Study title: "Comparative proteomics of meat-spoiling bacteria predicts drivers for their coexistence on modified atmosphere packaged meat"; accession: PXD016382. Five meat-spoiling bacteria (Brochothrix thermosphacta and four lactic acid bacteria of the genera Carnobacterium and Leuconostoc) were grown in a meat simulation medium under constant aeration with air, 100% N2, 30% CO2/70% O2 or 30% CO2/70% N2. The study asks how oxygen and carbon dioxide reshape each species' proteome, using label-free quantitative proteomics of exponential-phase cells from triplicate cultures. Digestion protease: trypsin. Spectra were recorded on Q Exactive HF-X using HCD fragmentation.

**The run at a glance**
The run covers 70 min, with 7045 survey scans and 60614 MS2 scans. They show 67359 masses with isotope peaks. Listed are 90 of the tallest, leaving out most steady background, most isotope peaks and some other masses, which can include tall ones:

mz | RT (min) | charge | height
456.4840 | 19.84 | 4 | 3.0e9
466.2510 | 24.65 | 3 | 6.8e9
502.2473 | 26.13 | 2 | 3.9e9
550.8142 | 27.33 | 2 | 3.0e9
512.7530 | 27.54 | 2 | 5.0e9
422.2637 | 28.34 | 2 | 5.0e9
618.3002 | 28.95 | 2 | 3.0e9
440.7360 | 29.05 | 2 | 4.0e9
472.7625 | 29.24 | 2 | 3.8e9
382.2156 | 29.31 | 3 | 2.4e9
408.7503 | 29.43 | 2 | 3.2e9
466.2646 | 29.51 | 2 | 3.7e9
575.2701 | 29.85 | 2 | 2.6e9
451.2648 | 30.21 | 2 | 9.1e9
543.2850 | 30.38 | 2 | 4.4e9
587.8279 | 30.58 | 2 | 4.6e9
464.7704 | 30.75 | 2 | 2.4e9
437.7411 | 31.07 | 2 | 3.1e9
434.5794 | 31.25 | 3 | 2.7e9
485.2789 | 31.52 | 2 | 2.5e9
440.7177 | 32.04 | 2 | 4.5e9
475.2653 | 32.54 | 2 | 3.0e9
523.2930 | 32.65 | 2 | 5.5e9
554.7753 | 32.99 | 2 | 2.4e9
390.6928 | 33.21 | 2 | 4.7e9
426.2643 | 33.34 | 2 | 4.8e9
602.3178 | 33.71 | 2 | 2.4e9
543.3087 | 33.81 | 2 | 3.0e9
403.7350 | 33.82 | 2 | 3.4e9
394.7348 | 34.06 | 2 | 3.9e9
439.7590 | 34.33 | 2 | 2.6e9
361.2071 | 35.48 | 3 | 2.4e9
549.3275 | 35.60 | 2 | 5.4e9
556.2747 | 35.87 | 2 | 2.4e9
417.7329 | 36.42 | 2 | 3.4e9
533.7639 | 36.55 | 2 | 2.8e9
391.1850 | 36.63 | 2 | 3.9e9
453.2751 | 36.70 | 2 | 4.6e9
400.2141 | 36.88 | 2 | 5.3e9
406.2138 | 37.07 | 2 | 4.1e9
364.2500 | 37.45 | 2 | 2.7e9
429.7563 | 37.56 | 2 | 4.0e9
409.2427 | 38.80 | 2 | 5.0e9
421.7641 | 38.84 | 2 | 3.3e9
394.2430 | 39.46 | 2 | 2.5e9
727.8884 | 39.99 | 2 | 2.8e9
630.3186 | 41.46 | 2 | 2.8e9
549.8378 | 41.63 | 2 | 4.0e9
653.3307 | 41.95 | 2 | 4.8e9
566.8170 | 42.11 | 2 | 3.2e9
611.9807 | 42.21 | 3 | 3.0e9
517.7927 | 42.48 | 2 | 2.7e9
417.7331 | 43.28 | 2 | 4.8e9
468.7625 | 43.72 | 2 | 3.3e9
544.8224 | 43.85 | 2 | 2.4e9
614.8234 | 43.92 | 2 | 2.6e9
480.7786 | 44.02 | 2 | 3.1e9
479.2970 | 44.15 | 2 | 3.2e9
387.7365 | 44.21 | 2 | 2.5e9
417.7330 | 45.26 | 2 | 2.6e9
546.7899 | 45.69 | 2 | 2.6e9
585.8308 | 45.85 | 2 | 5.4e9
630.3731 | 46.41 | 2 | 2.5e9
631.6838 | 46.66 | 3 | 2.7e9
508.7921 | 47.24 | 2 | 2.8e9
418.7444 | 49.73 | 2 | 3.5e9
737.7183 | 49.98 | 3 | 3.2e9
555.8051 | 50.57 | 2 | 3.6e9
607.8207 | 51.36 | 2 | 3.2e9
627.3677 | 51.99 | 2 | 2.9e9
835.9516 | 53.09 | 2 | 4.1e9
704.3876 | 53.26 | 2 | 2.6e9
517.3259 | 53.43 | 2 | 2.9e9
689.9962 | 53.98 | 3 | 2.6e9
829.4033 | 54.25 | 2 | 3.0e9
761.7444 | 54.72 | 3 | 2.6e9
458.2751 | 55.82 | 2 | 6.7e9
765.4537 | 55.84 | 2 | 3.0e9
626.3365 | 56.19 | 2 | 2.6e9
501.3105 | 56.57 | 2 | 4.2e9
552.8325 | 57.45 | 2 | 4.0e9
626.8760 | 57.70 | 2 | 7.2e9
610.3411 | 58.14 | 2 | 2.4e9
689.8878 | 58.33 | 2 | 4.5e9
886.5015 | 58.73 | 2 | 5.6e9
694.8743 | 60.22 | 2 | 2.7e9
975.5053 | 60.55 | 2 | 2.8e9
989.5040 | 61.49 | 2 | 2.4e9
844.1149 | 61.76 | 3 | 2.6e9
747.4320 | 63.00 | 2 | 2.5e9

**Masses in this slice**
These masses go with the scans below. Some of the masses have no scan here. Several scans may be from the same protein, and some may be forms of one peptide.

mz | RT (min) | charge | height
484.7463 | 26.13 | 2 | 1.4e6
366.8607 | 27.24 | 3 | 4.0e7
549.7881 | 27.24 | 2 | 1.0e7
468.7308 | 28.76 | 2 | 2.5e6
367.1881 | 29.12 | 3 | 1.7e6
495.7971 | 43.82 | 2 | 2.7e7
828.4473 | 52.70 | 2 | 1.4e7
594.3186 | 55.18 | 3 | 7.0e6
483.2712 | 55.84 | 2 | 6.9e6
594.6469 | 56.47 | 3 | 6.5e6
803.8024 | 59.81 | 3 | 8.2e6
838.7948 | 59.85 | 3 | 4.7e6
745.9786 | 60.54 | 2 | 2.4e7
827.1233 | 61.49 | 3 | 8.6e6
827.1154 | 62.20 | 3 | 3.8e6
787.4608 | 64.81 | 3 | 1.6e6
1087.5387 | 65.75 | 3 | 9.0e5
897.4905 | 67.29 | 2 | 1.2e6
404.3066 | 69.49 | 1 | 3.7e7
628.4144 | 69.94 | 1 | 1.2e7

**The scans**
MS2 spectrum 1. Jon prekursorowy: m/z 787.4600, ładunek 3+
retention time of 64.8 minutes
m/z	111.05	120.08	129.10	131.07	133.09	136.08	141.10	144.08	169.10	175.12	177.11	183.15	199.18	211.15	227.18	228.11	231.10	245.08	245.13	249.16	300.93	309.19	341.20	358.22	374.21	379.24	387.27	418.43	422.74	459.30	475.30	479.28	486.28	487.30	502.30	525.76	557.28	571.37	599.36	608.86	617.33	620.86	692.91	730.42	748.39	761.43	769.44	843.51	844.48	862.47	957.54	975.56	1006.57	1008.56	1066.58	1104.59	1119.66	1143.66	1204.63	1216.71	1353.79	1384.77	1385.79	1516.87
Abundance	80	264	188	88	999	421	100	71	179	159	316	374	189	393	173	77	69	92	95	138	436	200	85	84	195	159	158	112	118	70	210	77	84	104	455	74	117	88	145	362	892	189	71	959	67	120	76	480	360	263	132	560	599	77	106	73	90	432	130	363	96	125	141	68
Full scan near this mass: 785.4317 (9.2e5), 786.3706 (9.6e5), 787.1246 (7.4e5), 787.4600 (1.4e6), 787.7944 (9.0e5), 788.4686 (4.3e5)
Sequences that fit:
* KVSGEFLTLPAPLYILN[Deamidated]DIVR via the M+1 peak [0.90]
Fragment matches:
730.42,y6
617.33,y5
1006.57,y8
975.56,b9
843.51,y7
502.30,y4
1143.66,b11
136.08,imm Y
211.15,b2-NH3
1216.71,y10
608.86,y10++
120.08,imm F
862.47,b8
475.30,FLTL internal
374.21,PLY internal
199.18,IL-CO internal
620.86,b12++
169.10,PA internal
227.18,IL internal
379.24,LPAP internal
175.12,y1
387.27,y3
957.54,b9-H2O
761.43,b7
422.74,b8-H2O++
487.30,PLYI internal
141.10,PA-CO internal
1353.79,b13
1119.66,y9
479.28,b9-H2O++
692.91,y12++
1516.87,b14

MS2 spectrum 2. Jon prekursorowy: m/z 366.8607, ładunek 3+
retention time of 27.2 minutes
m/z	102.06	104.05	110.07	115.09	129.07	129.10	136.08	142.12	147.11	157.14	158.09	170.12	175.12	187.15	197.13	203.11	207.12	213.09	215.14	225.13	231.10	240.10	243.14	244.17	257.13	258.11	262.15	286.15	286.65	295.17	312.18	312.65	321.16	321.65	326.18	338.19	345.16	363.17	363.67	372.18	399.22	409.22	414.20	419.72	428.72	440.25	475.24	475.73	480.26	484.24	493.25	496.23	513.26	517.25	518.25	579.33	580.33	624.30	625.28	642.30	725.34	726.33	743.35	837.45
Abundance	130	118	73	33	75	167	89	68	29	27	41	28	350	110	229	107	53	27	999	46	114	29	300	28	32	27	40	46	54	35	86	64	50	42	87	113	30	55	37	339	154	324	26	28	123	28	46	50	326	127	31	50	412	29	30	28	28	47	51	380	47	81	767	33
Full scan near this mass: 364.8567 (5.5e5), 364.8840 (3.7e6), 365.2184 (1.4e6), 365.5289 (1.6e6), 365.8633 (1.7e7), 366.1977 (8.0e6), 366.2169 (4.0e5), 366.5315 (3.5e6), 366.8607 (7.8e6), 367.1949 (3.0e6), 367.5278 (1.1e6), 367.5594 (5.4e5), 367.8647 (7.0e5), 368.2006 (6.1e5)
Sequences that fit:
* IEITENSHR [0.99]
Fragment matches:
215.14,a2
743.35,y6
513.26,y4
642.30,y5
175.12,y1
372.18,y6++
243.14,b2
399.22,y3
102.06,imm E
484.24,y8-H2O++
428.72,y7++
231.10,TE internal
203.11,TE-CO internal
312.18,y2
726.33,y6-NH3
110.07,imm H
312.65,y5-H2O++
363.17,y6-H2O++
625.28,y5-NH3
496.23,y4-NH3
624.30,y5-H2O
725.34,y6-H2O
225.13,b2-H2O
286.15,y7+++
321.65,y5++
158.09,y1-NH3
363.67,y6-NH3++
257.13,y4++
493.25,y8++
419.72,y7-H2O++
213.09,TE-H2O internal

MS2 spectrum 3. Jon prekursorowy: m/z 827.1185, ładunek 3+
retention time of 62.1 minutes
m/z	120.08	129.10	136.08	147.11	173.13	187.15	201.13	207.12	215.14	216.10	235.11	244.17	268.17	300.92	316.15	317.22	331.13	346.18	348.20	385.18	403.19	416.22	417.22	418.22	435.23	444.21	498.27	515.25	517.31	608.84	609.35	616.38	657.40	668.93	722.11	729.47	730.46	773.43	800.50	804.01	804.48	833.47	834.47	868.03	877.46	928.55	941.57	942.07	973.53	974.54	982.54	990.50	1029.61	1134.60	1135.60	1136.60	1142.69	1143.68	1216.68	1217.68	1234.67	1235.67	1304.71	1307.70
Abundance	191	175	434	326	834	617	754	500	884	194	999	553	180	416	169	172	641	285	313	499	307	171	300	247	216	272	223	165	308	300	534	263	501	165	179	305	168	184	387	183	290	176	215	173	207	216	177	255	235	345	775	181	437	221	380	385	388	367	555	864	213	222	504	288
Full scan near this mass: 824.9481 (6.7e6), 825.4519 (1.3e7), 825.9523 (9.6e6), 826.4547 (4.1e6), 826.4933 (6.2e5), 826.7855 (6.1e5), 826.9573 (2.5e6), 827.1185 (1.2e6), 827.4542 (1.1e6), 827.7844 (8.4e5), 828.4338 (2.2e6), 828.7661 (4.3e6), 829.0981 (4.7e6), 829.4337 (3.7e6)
Sequences that fit:
* SLDSIPIWHNNLN[Deamidated]GIFPSINVK [0.50]
* SLDSIPIWHNN[Deamidated]LNGIFPSINVK [0.15]
* SLDSIPIWHN[Deamidated]NLNGIFPSINVK [0.15]
* anything else [0.20]
Fragment matches (best match):
173.13,a2
982.54,y17++
201.13,b2
657.40,y6
385.18,b4-H2O
147.11,y1
403.19,b4
973.53,y17-H2O++
498.27,b5-H2O
877.46,y15++
120.08,imm F
129.10,y1-H2O
316.15,b3

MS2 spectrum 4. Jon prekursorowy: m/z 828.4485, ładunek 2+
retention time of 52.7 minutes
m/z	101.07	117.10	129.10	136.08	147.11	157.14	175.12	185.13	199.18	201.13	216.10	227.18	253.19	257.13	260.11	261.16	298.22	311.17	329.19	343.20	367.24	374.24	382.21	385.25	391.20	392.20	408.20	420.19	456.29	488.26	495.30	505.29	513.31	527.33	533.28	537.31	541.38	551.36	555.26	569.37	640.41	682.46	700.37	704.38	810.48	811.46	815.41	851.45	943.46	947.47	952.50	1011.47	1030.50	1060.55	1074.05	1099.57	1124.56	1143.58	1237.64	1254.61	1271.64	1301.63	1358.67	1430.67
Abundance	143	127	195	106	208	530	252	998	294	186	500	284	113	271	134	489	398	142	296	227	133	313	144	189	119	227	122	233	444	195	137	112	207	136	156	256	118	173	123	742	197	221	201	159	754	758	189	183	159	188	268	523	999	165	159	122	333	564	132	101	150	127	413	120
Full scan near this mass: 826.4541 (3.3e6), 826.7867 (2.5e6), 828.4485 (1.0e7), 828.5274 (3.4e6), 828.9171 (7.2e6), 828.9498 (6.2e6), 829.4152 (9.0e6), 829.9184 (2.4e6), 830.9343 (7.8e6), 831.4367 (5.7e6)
Sequences that fit:
* ALLSQISQDYYLNK [0.99]
Fragment matches:
1030.50,y8
185.13,b2
1143.58,y9
157.14,a2
261.16,y2
1358.67,y11
298.22,b3
374.24,y3
329.19,LSQ internal
537.31,y4
147.11,y1
513.31,b5
700.37,y5
129.10,y1-H2O
385.25,b4
815.41,y6
943.46,y7
1271.64,y10
101.07,imm Q
311.17,LSQ-H2O internal
495.30,b5-H2O
367.24,b4-H2O
391.20,YLN internal
136.08,imm Y
1254.61,y10-NH3
Probably co-isolated: AANYLIGDVNAFM[Oxidation]NK (2+), giving b3 257.13, y3 408.20, b4 420.19, b5 533.28, y4 555.26, y9 1011.47, y10 1124.56, y11 1237.64

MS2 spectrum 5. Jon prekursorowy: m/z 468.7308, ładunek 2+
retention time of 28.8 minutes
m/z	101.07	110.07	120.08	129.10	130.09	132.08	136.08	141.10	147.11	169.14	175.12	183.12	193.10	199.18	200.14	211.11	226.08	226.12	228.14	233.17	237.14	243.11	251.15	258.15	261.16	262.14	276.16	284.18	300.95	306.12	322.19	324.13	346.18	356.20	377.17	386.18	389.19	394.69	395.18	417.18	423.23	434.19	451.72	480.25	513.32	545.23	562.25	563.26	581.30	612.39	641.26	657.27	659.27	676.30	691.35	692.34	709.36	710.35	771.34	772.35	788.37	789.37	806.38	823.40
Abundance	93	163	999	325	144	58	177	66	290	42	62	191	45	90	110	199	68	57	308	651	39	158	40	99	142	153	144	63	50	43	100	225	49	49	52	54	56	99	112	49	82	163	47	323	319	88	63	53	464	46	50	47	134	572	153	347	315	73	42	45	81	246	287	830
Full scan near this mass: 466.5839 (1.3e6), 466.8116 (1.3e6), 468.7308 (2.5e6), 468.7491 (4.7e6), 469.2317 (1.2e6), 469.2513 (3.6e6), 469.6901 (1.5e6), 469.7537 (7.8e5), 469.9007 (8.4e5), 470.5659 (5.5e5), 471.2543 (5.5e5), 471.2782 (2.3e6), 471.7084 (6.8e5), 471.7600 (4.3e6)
Sequences that fit:
* FLNQGDDK [0.99]
Fragment matches:
120.08,imm F
233.17,a2
676.30,y6
129.10,y1-H2O
147.11,y1
434.19,y4
262.14,y2
130.09,y1-NH3
261.16,b2
659.27,y6-NH3
101.07,imm Q
545.23,y5-NH3
562.25,y5
377.17,y3
772.35,y7-NH3
Probably co-isolated: INQTGFEK (2+), giving b2 228.14, y2 276.16, b3 356.20, y4 480.25, y5 581.30, y7 823.40

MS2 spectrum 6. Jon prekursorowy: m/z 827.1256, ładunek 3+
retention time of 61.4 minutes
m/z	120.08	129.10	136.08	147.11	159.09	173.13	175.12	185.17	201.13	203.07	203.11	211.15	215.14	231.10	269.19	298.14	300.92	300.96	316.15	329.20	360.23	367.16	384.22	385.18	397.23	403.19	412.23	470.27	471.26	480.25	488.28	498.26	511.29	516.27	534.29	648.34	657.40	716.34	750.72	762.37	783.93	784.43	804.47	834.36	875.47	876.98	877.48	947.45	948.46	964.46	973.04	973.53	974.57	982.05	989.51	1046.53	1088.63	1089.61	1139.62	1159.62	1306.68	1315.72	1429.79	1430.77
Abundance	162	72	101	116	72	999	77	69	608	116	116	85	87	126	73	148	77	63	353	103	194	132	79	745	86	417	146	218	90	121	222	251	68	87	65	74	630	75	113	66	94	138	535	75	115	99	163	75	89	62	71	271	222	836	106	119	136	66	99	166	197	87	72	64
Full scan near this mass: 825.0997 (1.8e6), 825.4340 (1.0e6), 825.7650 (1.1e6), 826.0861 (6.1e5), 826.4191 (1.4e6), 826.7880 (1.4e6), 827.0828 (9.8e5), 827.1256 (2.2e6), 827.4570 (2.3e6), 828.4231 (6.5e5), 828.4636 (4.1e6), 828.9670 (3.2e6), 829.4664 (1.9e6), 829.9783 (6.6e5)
Sequences that fit:
* SLDSIPIWHNNLNGIFPSINVK via the M+1 peak [0.99]
Fragment matches:
173.13,a2
982.05,y17++
385.18,b4-H2O
657.40,y6
201.13,b2
804.47,y7
403.19,b4
316.15,b3
973.53,y17-NH3++
498.26,b5-H2O
488.28,a5
974.57,y9
360.23,y3
120.08,imm F
298.14,b3-H2O
412.23,PSIN internal
784.43,y14++ 13C
1088.63,y10
147.11,y1
203.07,DS internal
329.20,y6++
876.98,y15++
1139.62,y20++
783.93,y14++
516.27,b5
397.23,PIW internal
211.15,IP internal
648.34,PIWHN internal
129.10,y1-H2O
1429.79,y13
159.09,imm W
973.04,y17-H2O++
511.29,PSINV internal
534.29,PIWH internal

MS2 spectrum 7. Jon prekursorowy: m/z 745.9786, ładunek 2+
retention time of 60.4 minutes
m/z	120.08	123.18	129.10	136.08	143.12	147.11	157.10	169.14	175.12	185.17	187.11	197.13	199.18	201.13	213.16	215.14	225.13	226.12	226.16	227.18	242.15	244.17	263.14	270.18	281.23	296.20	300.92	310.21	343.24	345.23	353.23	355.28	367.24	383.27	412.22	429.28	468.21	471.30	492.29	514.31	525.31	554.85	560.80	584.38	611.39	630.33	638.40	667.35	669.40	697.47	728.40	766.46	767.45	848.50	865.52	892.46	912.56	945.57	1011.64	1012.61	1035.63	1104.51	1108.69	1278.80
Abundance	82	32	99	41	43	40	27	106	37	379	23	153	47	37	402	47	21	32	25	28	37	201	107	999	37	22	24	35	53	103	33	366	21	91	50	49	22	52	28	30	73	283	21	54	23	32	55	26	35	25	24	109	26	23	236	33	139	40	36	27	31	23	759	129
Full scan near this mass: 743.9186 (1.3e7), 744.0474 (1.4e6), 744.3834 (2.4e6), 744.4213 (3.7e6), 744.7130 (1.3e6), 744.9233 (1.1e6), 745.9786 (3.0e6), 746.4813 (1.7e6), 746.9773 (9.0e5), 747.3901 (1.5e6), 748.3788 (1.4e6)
Sequences that fit:
* IVGLPVSQILQVPK [0.99]
Fragment matches:
270.18,b3
1108.69,y10
213.16,b2
185.17,a2
355.28,a4
554.85,y10++
244.17,y2
197.13,PV internal
912.56,y8
1278.80,y12
169.14,PV-CO internal
129.10,y1-H2O
383.27,b4
525.31,PVSQI internal
638.40,PVSQIL internal
584.38,y5
343.24,y3
471.30,y4
412.22,PVSQ internal
199.18,IL-CO internal
147.11,y1
242.15,QI internal
310.21,LPV internal
227.18,IL internal
157.10,VG internal
697.47,y6
226.16,y2-H2O
187.11,VS internal
611.39,y11++
367.24,VGLP internal

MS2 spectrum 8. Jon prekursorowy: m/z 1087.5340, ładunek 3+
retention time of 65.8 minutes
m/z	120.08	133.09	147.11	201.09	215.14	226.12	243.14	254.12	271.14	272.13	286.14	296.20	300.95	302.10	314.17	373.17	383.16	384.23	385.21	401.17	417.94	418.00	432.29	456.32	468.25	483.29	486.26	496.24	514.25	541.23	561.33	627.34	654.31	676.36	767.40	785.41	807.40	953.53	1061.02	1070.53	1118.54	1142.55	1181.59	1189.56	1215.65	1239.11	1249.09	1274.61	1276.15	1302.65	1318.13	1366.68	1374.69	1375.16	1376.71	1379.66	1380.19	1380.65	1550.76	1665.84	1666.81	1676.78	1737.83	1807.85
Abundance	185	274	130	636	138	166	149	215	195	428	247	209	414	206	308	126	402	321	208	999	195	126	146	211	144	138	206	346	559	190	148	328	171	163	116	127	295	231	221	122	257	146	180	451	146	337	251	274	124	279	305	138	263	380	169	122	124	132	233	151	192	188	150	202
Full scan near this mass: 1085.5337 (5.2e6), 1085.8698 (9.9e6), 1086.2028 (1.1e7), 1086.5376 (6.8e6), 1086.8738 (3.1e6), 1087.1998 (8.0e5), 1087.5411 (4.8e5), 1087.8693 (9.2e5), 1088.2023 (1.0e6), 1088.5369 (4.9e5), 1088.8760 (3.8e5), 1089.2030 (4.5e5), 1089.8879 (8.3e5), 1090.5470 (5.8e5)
Sequences that fit: unidentified

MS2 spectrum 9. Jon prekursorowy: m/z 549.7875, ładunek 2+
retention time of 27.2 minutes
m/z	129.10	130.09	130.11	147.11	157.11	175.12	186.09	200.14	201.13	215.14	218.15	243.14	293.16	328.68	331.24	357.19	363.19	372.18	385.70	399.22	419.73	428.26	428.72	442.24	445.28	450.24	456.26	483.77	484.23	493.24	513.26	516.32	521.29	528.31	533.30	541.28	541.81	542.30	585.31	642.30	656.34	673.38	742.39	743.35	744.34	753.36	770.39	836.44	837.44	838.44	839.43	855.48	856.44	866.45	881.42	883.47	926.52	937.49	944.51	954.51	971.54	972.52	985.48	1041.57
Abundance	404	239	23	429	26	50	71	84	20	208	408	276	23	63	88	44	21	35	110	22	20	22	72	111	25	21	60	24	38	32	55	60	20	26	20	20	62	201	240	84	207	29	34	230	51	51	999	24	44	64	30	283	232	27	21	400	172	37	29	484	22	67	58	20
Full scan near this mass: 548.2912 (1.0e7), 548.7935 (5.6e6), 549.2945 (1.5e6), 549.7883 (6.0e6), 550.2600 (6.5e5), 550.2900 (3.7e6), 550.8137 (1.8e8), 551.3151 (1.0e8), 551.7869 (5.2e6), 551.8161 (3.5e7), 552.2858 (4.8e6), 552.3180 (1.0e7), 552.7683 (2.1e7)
Same neutral mass as scan 2, at another charge and at about the same time. Recurring here: scan 2's y1, y3, y4, y5, y6, y6++, y7++ and y8++.
Sequences that fit:
* IEITENSHR [0.99]
Fragment matches:
243.14,b2
856.44,y7
743.35,y6
215.14,a2
642.30,y5
428.72,y7++
985.48,y8
513.26,y4
175.12,y1
484.23,y8-H2O++
372.18,y6++
493.24,y8++
157.11,y1-H2O
399.22,y3

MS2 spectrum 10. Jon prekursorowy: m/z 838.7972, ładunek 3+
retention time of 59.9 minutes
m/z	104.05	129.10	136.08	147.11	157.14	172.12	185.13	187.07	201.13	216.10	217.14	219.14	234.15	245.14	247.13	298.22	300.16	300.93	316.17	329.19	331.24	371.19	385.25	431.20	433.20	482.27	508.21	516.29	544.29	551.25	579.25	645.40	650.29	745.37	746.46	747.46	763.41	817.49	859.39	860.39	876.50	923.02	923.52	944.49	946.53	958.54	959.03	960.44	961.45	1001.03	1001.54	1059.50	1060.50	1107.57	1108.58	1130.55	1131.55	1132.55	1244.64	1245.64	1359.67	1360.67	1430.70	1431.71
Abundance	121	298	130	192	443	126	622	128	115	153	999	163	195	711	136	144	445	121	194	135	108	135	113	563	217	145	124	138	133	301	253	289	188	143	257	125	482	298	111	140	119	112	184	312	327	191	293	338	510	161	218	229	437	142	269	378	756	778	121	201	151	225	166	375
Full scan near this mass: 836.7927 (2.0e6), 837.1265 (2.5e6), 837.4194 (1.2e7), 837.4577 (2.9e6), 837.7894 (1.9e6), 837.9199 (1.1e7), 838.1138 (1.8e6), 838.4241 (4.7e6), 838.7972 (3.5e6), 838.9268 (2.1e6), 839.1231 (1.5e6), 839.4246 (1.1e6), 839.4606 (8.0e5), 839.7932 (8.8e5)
Sequences that fit:
* ALLSQISQDYYLNKLPFGDISK via the M+1 peak [0.90]
Fragment matches:
185.13,b2
763.41,y7
157.14,a2
944.49,y16++
129.10,y1-H2O
1108.58,y19++
1001.54,y17++ 13C
234.15,y2
147.11,y1
1001.03,y17++
298.22,b3
136.08,imm Y
876.50,y8
385.25,b4

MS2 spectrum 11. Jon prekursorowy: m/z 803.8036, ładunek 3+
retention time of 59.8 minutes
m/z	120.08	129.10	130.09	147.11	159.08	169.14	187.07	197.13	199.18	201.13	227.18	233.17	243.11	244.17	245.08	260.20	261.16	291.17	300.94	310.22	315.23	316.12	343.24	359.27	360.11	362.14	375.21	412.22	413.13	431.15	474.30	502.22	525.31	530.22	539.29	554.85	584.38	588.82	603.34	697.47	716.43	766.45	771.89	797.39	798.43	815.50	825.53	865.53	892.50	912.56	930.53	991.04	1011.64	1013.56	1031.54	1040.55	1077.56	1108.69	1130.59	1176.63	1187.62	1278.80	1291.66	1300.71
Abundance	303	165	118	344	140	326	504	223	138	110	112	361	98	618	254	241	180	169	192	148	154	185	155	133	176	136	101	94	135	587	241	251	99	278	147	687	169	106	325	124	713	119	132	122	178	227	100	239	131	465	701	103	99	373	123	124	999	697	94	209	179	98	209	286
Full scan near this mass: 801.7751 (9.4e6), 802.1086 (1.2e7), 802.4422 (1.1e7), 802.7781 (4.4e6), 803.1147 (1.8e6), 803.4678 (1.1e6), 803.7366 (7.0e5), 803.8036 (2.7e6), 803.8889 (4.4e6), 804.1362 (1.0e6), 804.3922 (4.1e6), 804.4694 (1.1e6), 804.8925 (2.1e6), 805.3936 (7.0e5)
Sequences that fit:
* FLNQGDDKIVGLPVSQILQVPK via the M+1 peak [0.99]
Fragment matches:
1108.69,y10
554.85,y10++
244.17,y2
912.56,y8
233.17,a2
147.11,y1
120.08,imm F
1300.71,b12
261.16,b2
1187.62,b11
584.38,y5
129.10,y1-H2O
343.24,y3
310.22,LPV internal
697.47,y6
1031.54,b9
130.09,y1-NH3
375.21,b3
825.53,y7
525.31,PVSQI internal
1011.64,y9
1278.80,y12
1130.59,b10
412.22,PVSQ internal

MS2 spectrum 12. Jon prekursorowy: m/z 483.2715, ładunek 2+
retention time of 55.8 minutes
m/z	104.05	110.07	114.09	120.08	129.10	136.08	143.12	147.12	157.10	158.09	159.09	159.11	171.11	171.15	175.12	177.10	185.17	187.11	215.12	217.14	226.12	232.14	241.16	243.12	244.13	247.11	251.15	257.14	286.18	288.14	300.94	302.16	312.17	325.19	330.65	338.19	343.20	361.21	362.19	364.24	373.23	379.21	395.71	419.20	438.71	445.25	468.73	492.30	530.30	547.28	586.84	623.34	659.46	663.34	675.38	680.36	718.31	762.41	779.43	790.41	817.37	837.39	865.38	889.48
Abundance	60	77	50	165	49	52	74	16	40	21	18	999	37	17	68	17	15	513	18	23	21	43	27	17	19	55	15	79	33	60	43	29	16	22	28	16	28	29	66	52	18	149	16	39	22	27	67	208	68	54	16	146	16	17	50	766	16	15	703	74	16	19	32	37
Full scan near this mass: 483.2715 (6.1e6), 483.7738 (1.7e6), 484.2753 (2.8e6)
Sequences that fit:
* SVVGMIFGR [0.99]
Fragment matches:
159.11,a2
680.36,y6
779.43,y7
187.11,b2
492.30,y4
120.08,imm F
379.21,y3
623.34,y5
175.12,y1
362.19,y3-NH3
104.05,imm M
288.14,VGM internal
129.10,VG-CO internal
232.14,y2
157.10,VG internal
286.18,b3
361.21,y3-H2O
302.16,GMI internal
343.20,b4
325.19,b4-H2O
158.09,y1-NH3
215.12,y2-NH3
663.34,y6-NH3
312.17,y5++
762.41,y7-NH3

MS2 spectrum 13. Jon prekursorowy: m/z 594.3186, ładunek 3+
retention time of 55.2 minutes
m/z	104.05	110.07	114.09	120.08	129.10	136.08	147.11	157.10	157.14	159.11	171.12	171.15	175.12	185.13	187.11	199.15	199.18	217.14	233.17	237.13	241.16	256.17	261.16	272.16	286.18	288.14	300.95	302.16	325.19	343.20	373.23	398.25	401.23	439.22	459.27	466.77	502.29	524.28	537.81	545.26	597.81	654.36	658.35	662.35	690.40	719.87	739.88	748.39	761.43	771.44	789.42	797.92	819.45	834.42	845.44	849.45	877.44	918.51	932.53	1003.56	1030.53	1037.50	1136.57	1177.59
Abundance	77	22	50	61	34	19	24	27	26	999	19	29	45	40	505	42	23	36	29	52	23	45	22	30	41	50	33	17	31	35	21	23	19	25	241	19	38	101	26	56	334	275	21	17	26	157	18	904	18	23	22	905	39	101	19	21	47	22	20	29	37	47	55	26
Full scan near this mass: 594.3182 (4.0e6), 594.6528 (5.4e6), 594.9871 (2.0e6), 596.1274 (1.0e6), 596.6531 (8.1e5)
Against scan 12, this peptide measures about 815.41 Da heavier. Recurring here: scan 12's b2, b3, b4 and y1. Moved by the same mass, divided by the ion's charge: that scan's y5++ to 719.87 (y12++ here).
Sequences that fit:
* SVVGMIFGRPYDINGR [0.99]
Fragment matches:
159.11,a2
797.92,y14++
748.39,y13++
187.11,b2
597.81,y10++
654.36,y11++
459.27,y4
719.87,y12++
524.28,y9++
834.42,y7
104.05,imm M
120.08,imm F
288.14,VGM internal
175.12,y1
256.17,VVG internal
199.15,VV internal
286.18,b3
1030.53,y9-NH3
343.20,b4
129.10,VG-CO internal
325.19,b4-H2O
233.17,IF-CO internal
171.15,VV-CO internal
157.10,VG internal
1177.59,y10-NH3
261.16,IF internal
789.42,y14-NH3++
136.08,imm Y
401.23,VGMI internal
739.88,y13-NH3++
302.16,GMI internal

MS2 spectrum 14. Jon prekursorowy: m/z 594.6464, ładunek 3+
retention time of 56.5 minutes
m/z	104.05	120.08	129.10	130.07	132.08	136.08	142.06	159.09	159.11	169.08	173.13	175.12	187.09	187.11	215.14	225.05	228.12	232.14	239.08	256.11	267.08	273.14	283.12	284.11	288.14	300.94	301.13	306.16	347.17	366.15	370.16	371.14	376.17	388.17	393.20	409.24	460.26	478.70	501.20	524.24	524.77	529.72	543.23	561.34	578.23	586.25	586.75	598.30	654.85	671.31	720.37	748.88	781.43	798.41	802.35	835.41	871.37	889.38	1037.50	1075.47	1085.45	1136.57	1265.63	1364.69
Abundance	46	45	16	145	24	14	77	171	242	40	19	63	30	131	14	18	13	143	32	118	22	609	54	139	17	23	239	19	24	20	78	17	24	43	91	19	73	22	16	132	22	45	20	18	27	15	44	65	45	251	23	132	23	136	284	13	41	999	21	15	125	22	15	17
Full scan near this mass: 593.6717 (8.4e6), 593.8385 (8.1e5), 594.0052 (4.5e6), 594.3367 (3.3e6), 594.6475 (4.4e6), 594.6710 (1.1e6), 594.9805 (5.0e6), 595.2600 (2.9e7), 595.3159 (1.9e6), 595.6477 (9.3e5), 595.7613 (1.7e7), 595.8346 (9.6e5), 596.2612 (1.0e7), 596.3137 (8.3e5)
Relative to scan 13, the neutral mass is about 0.98 Da heavier. The peaks in common include that scan's b2 and y1. Moved by the same mass, divided by the ion's charge: that scan's y4 to 460.26, y7 to 835.41, y9++ to 524.77, y10++ to 598.30, y11++ to 654.85.
Sequences that fit:
* SVVGMIFGRPYDIN[Deamidated]GR [0.99]
Fragment matches:
159.11,a2
232.14,y2
798.41,y14++
748.88,y13++
187.11,b2
460.26,y4
598.30,y10++
175.12,y1
104.05,imm M
120.08,imm F
654.85,y11++
347.17,y3
720.37,y12++
524.77,y9++
288.14,VGM internal
136.08,imm Y
835.41,y7

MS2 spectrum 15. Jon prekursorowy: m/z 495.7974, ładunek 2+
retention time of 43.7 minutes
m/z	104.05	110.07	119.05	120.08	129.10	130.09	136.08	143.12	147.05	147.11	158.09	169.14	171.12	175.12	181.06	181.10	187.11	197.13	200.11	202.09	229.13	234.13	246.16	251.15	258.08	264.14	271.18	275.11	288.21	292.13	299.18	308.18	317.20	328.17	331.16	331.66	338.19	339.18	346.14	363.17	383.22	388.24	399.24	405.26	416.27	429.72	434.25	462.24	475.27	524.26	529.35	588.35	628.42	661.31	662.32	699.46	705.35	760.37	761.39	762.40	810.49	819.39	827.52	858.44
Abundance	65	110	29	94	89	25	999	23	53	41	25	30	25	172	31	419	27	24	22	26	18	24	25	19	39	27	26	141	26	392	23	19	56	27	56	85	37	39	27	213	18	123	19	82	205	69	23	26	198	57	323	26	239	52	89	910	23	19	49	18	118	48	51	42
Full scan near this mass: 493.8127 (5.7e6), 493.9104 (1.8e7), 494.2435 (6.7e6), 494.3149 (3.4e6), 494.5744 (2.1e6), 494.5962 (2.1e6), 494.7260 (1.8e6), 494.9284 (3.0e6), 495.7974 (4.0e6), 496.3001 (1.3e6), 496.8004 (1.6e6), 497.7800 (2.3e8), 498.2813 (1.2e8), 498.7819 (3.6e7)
Sequences that fit:
* YQAVIGALR [0.99]
Fragment matches:
136.08,imm Y
699.46,y7
292.13,b2
529.35,y5
628.42,y6
363.17,b3
416.27,y4
175.12,y1
275.11,b2-NH3
810.49,y8-NH3
827.52,y8
264.14,a2
346.14,b3-NH3
271.18,y2-NH3
462.24,b4
288.21,y2
171.12,AV internal
158.09,y1-NH3
143.12,AV-CO internal
434.25,a4
299.18,QAV internal
200.11,QA internal
399.24,y4-NH3

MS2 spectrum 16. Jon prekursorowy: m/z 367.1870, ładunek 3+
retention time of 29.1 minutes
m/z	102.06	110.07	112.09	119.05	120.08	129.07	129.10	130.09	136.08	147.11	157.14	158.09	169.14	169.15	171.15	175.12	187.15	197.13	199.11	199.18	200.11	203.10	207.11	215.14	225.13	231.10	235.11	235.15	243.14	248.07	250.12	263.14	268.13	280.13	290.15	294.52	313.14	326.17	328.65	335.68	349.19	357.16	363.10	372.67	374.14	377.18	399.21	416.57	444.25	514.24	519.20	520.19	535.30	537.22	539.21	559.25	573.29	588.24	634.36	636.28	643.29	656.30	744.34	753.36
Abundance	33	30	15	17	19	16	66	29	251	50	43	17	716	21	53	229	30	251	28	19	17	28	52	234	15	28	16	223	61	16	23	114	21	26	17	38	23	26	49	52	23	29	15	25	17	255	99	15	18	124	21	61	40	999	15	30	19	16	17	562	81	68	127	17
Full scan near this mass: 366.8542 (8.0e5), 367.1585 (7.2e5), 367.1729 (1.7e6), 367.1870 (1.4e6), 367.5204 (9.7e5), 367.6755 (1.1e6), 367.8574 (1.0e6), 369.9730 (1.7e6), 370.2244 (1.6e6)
Relative to scan 9, this peptide measures about 0.98 Da heavier. Shared peaks include scan 9's b2, y1 and y3. Shifted by that mass, divided by the ion's charge: scan 9's y4 to 514.24, y5 to 643.29, y6 to 744.34, y6++ to 372.67.
Sequences that fit:
* IEITEN[Deamidated]SHR [0.99]
Fragment matches:
215.14,a2
175.12,y1
744.34,y6
514.24,y4
399.21,y3
643.29,y5
243.14,b2
102.06,imm E
110.07,imm H
372.67,y6++
313.14,y5-H2O++
158.09,y1-NH3
200.11,y3++
112.09,imm R-NH3
225.13,b2-H2O

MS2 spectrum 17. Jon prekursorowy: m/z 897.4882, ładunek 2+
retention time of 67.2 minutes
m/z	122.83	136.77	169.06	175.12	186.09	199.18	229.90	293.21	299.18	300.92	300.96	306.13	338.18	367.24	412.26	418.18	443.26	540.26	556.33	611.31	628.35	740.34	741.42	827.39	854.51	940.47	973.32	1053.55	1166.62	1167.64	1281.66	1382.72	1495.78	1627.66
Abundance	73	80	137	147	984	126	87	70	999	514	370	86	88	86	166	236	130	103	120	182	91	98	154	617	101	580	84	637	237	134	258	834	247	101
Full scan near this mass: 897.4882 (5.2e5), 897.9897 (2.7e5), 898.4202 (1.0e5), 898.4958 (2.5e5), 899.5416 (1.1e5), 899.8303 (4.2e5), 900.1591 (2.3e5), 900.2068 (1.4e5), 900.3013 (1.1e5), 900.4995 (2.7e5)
Sequences that fit:
* GQLITDIILSEAMAYR [0.99]
Fragment matches:
299.18,b3
186.09,b2
1382.72,y12
1053.55,y9
827.39,y7
940.47,y8
1281.66,y11
1495.78,y13
1166.62,y10
611.31,y5
412.26,b4
741.42,b7
175.12,y1
169.06,b2-NH3
443.26,LITD internal
540.26,y4
854.51,b8
740.34,y6
628.35,b6
338.18,y2

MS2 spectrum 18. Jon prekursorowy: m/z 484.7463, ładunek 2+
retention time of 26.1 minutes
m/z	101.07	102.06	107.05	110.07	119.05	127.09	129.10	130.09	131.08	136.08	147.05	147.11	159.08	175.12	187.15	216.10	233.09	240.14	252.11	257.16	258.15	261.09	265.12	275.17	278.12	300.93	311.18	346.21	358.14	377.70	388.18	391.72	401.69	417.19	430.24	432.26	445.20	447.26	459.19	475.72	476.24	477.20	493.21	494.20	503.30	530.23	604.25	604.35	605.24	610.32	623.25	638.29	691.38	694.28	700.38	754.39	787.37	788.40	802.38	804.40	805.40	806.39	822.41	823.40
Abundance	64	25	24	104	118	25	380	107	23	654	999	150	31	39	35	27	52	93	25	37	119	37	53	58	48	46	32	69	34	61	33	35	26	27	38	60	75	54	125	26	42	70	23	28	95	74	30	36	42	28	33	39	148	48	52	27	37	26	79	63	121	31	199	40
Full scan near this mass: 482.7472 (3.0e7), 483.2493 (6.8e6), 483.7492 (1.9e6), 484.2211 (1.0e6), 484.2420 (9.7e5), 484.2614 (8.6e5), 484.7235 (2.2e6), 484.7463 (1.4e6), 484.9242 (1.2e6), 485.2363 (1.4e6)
Sequences that fit:
* YNSTAGSIR [0.90]
Fragment matches:
136.08,imm Y
691.38,y7
258.15,GSI internal
503.30,y5
240.14,GSI-H2O internal
432.26,y4
278.12,b2
175.12,y1
261.09,b2-NH3
604.35,y6
216.10,AGS internal
788.40,y8-NH3

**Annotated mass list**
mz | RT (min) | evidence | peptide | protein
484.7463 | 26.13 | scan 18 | YNSTAGSIR | Citrate lyase transcriptional regulator CitI (A0A9Q3XVI5)
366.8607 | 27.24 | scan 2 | IEITENSHR | Citrate lyase transcriptional regulator CitI (A0A9Q3XVI5)
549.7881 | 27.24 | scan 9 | IEITENSHR | Citrate lyase transcriptional regulator CitI (A0A9Q3XVI5)
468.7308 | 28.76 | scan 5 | FLNQGDDK | Citrate lyase transcriptional regulator CitI (A0A9Q3XVI5)
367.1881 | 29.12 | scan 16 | IEITEN[Deamidated]SHR | Citrate lyase transcriptional regulator CitI (A0A9Q3XVI5)
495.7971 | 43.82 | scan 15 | YQAVIGALR | Citrate lyase transcriptional regulator CitI (A0A9Q3XVI5)
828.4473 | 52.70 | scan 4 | ALLSQISQDYYLNK | Citrate lyase transcriptional regulator CitI (A0A9Q3XVI5)
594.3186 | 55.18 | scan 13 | SVVGMIFGRPYDINGR | Citrate lyase transcriptional regulator CitI (A0A9Q3XVI5)
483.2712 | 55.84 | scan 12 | SVVGMIFGR | Citrate lyase transcriptional regulator CitI (A0A9Q3XVI5)
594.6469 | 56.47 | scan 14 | SVVGMIFGRPYDIN[Deamidated]GR | Citrate lyase transcriptional regulator CitI (A0A9Q3XVI5)
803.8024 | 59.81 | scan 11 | FLNQGDDKIVGLPVSQILQVPK via the M+1 peak | Citrate lyase transcriptional regulator CitI (A0A9Q3XVI5)
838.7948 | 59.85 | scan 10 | ALLSQISQDYYLNKLPFGDISK via the M+1 peak | Citrate lyase transcriptional regulator CitI (A0A9Q3XVI5)
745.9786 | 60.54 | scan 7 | IVGLPVSQILQVPK | Citrate lyase transcriptional regulator CitI (A0A9Q3XVI5)
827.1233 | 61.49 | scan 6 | SLDSIPIWHNNLNGIFPSINVK via the M+1 peak | Citrate lyase transcriptional regulator CitI (A0A9Q3XVI5)
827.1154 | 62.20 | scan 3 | SLDSIPIWHNNLN[Deamidated]GIFPSINVK (site uncertain) | Citrate lyase transcriptional regulator CitI (A0A9Q3XVI5)
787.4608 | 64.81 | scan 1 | KVSGEFLTLPAPLYILN[Deamidated]DIVR via the M+1 peak | Citrate lyase transcriptional regulator CitI (A0A9Q3XVI5)
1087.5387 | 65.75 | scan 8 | not assigned | -
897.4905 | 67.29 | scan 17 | GQLITDIILSEAMAYR | Citrate lyase transcriptional regulator CitI (A0A9Q3XVI5)
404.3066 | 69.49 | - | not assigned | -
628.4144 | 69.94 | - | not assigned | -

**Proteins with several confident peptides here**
- Scans 1, 2, 3, 4, 5, 6, 7, 9, 10, 11, 12, 13, 14, 15, 16, 17 and 18: 13 peptides of Citrate lyase transcriptional regulator CitI (C122C_1677, A0A9Q3XVI5). These scans cover residues 5-26, 50-58, 145-153, 161-181, 212-271 and 282-306 of its 314 residues.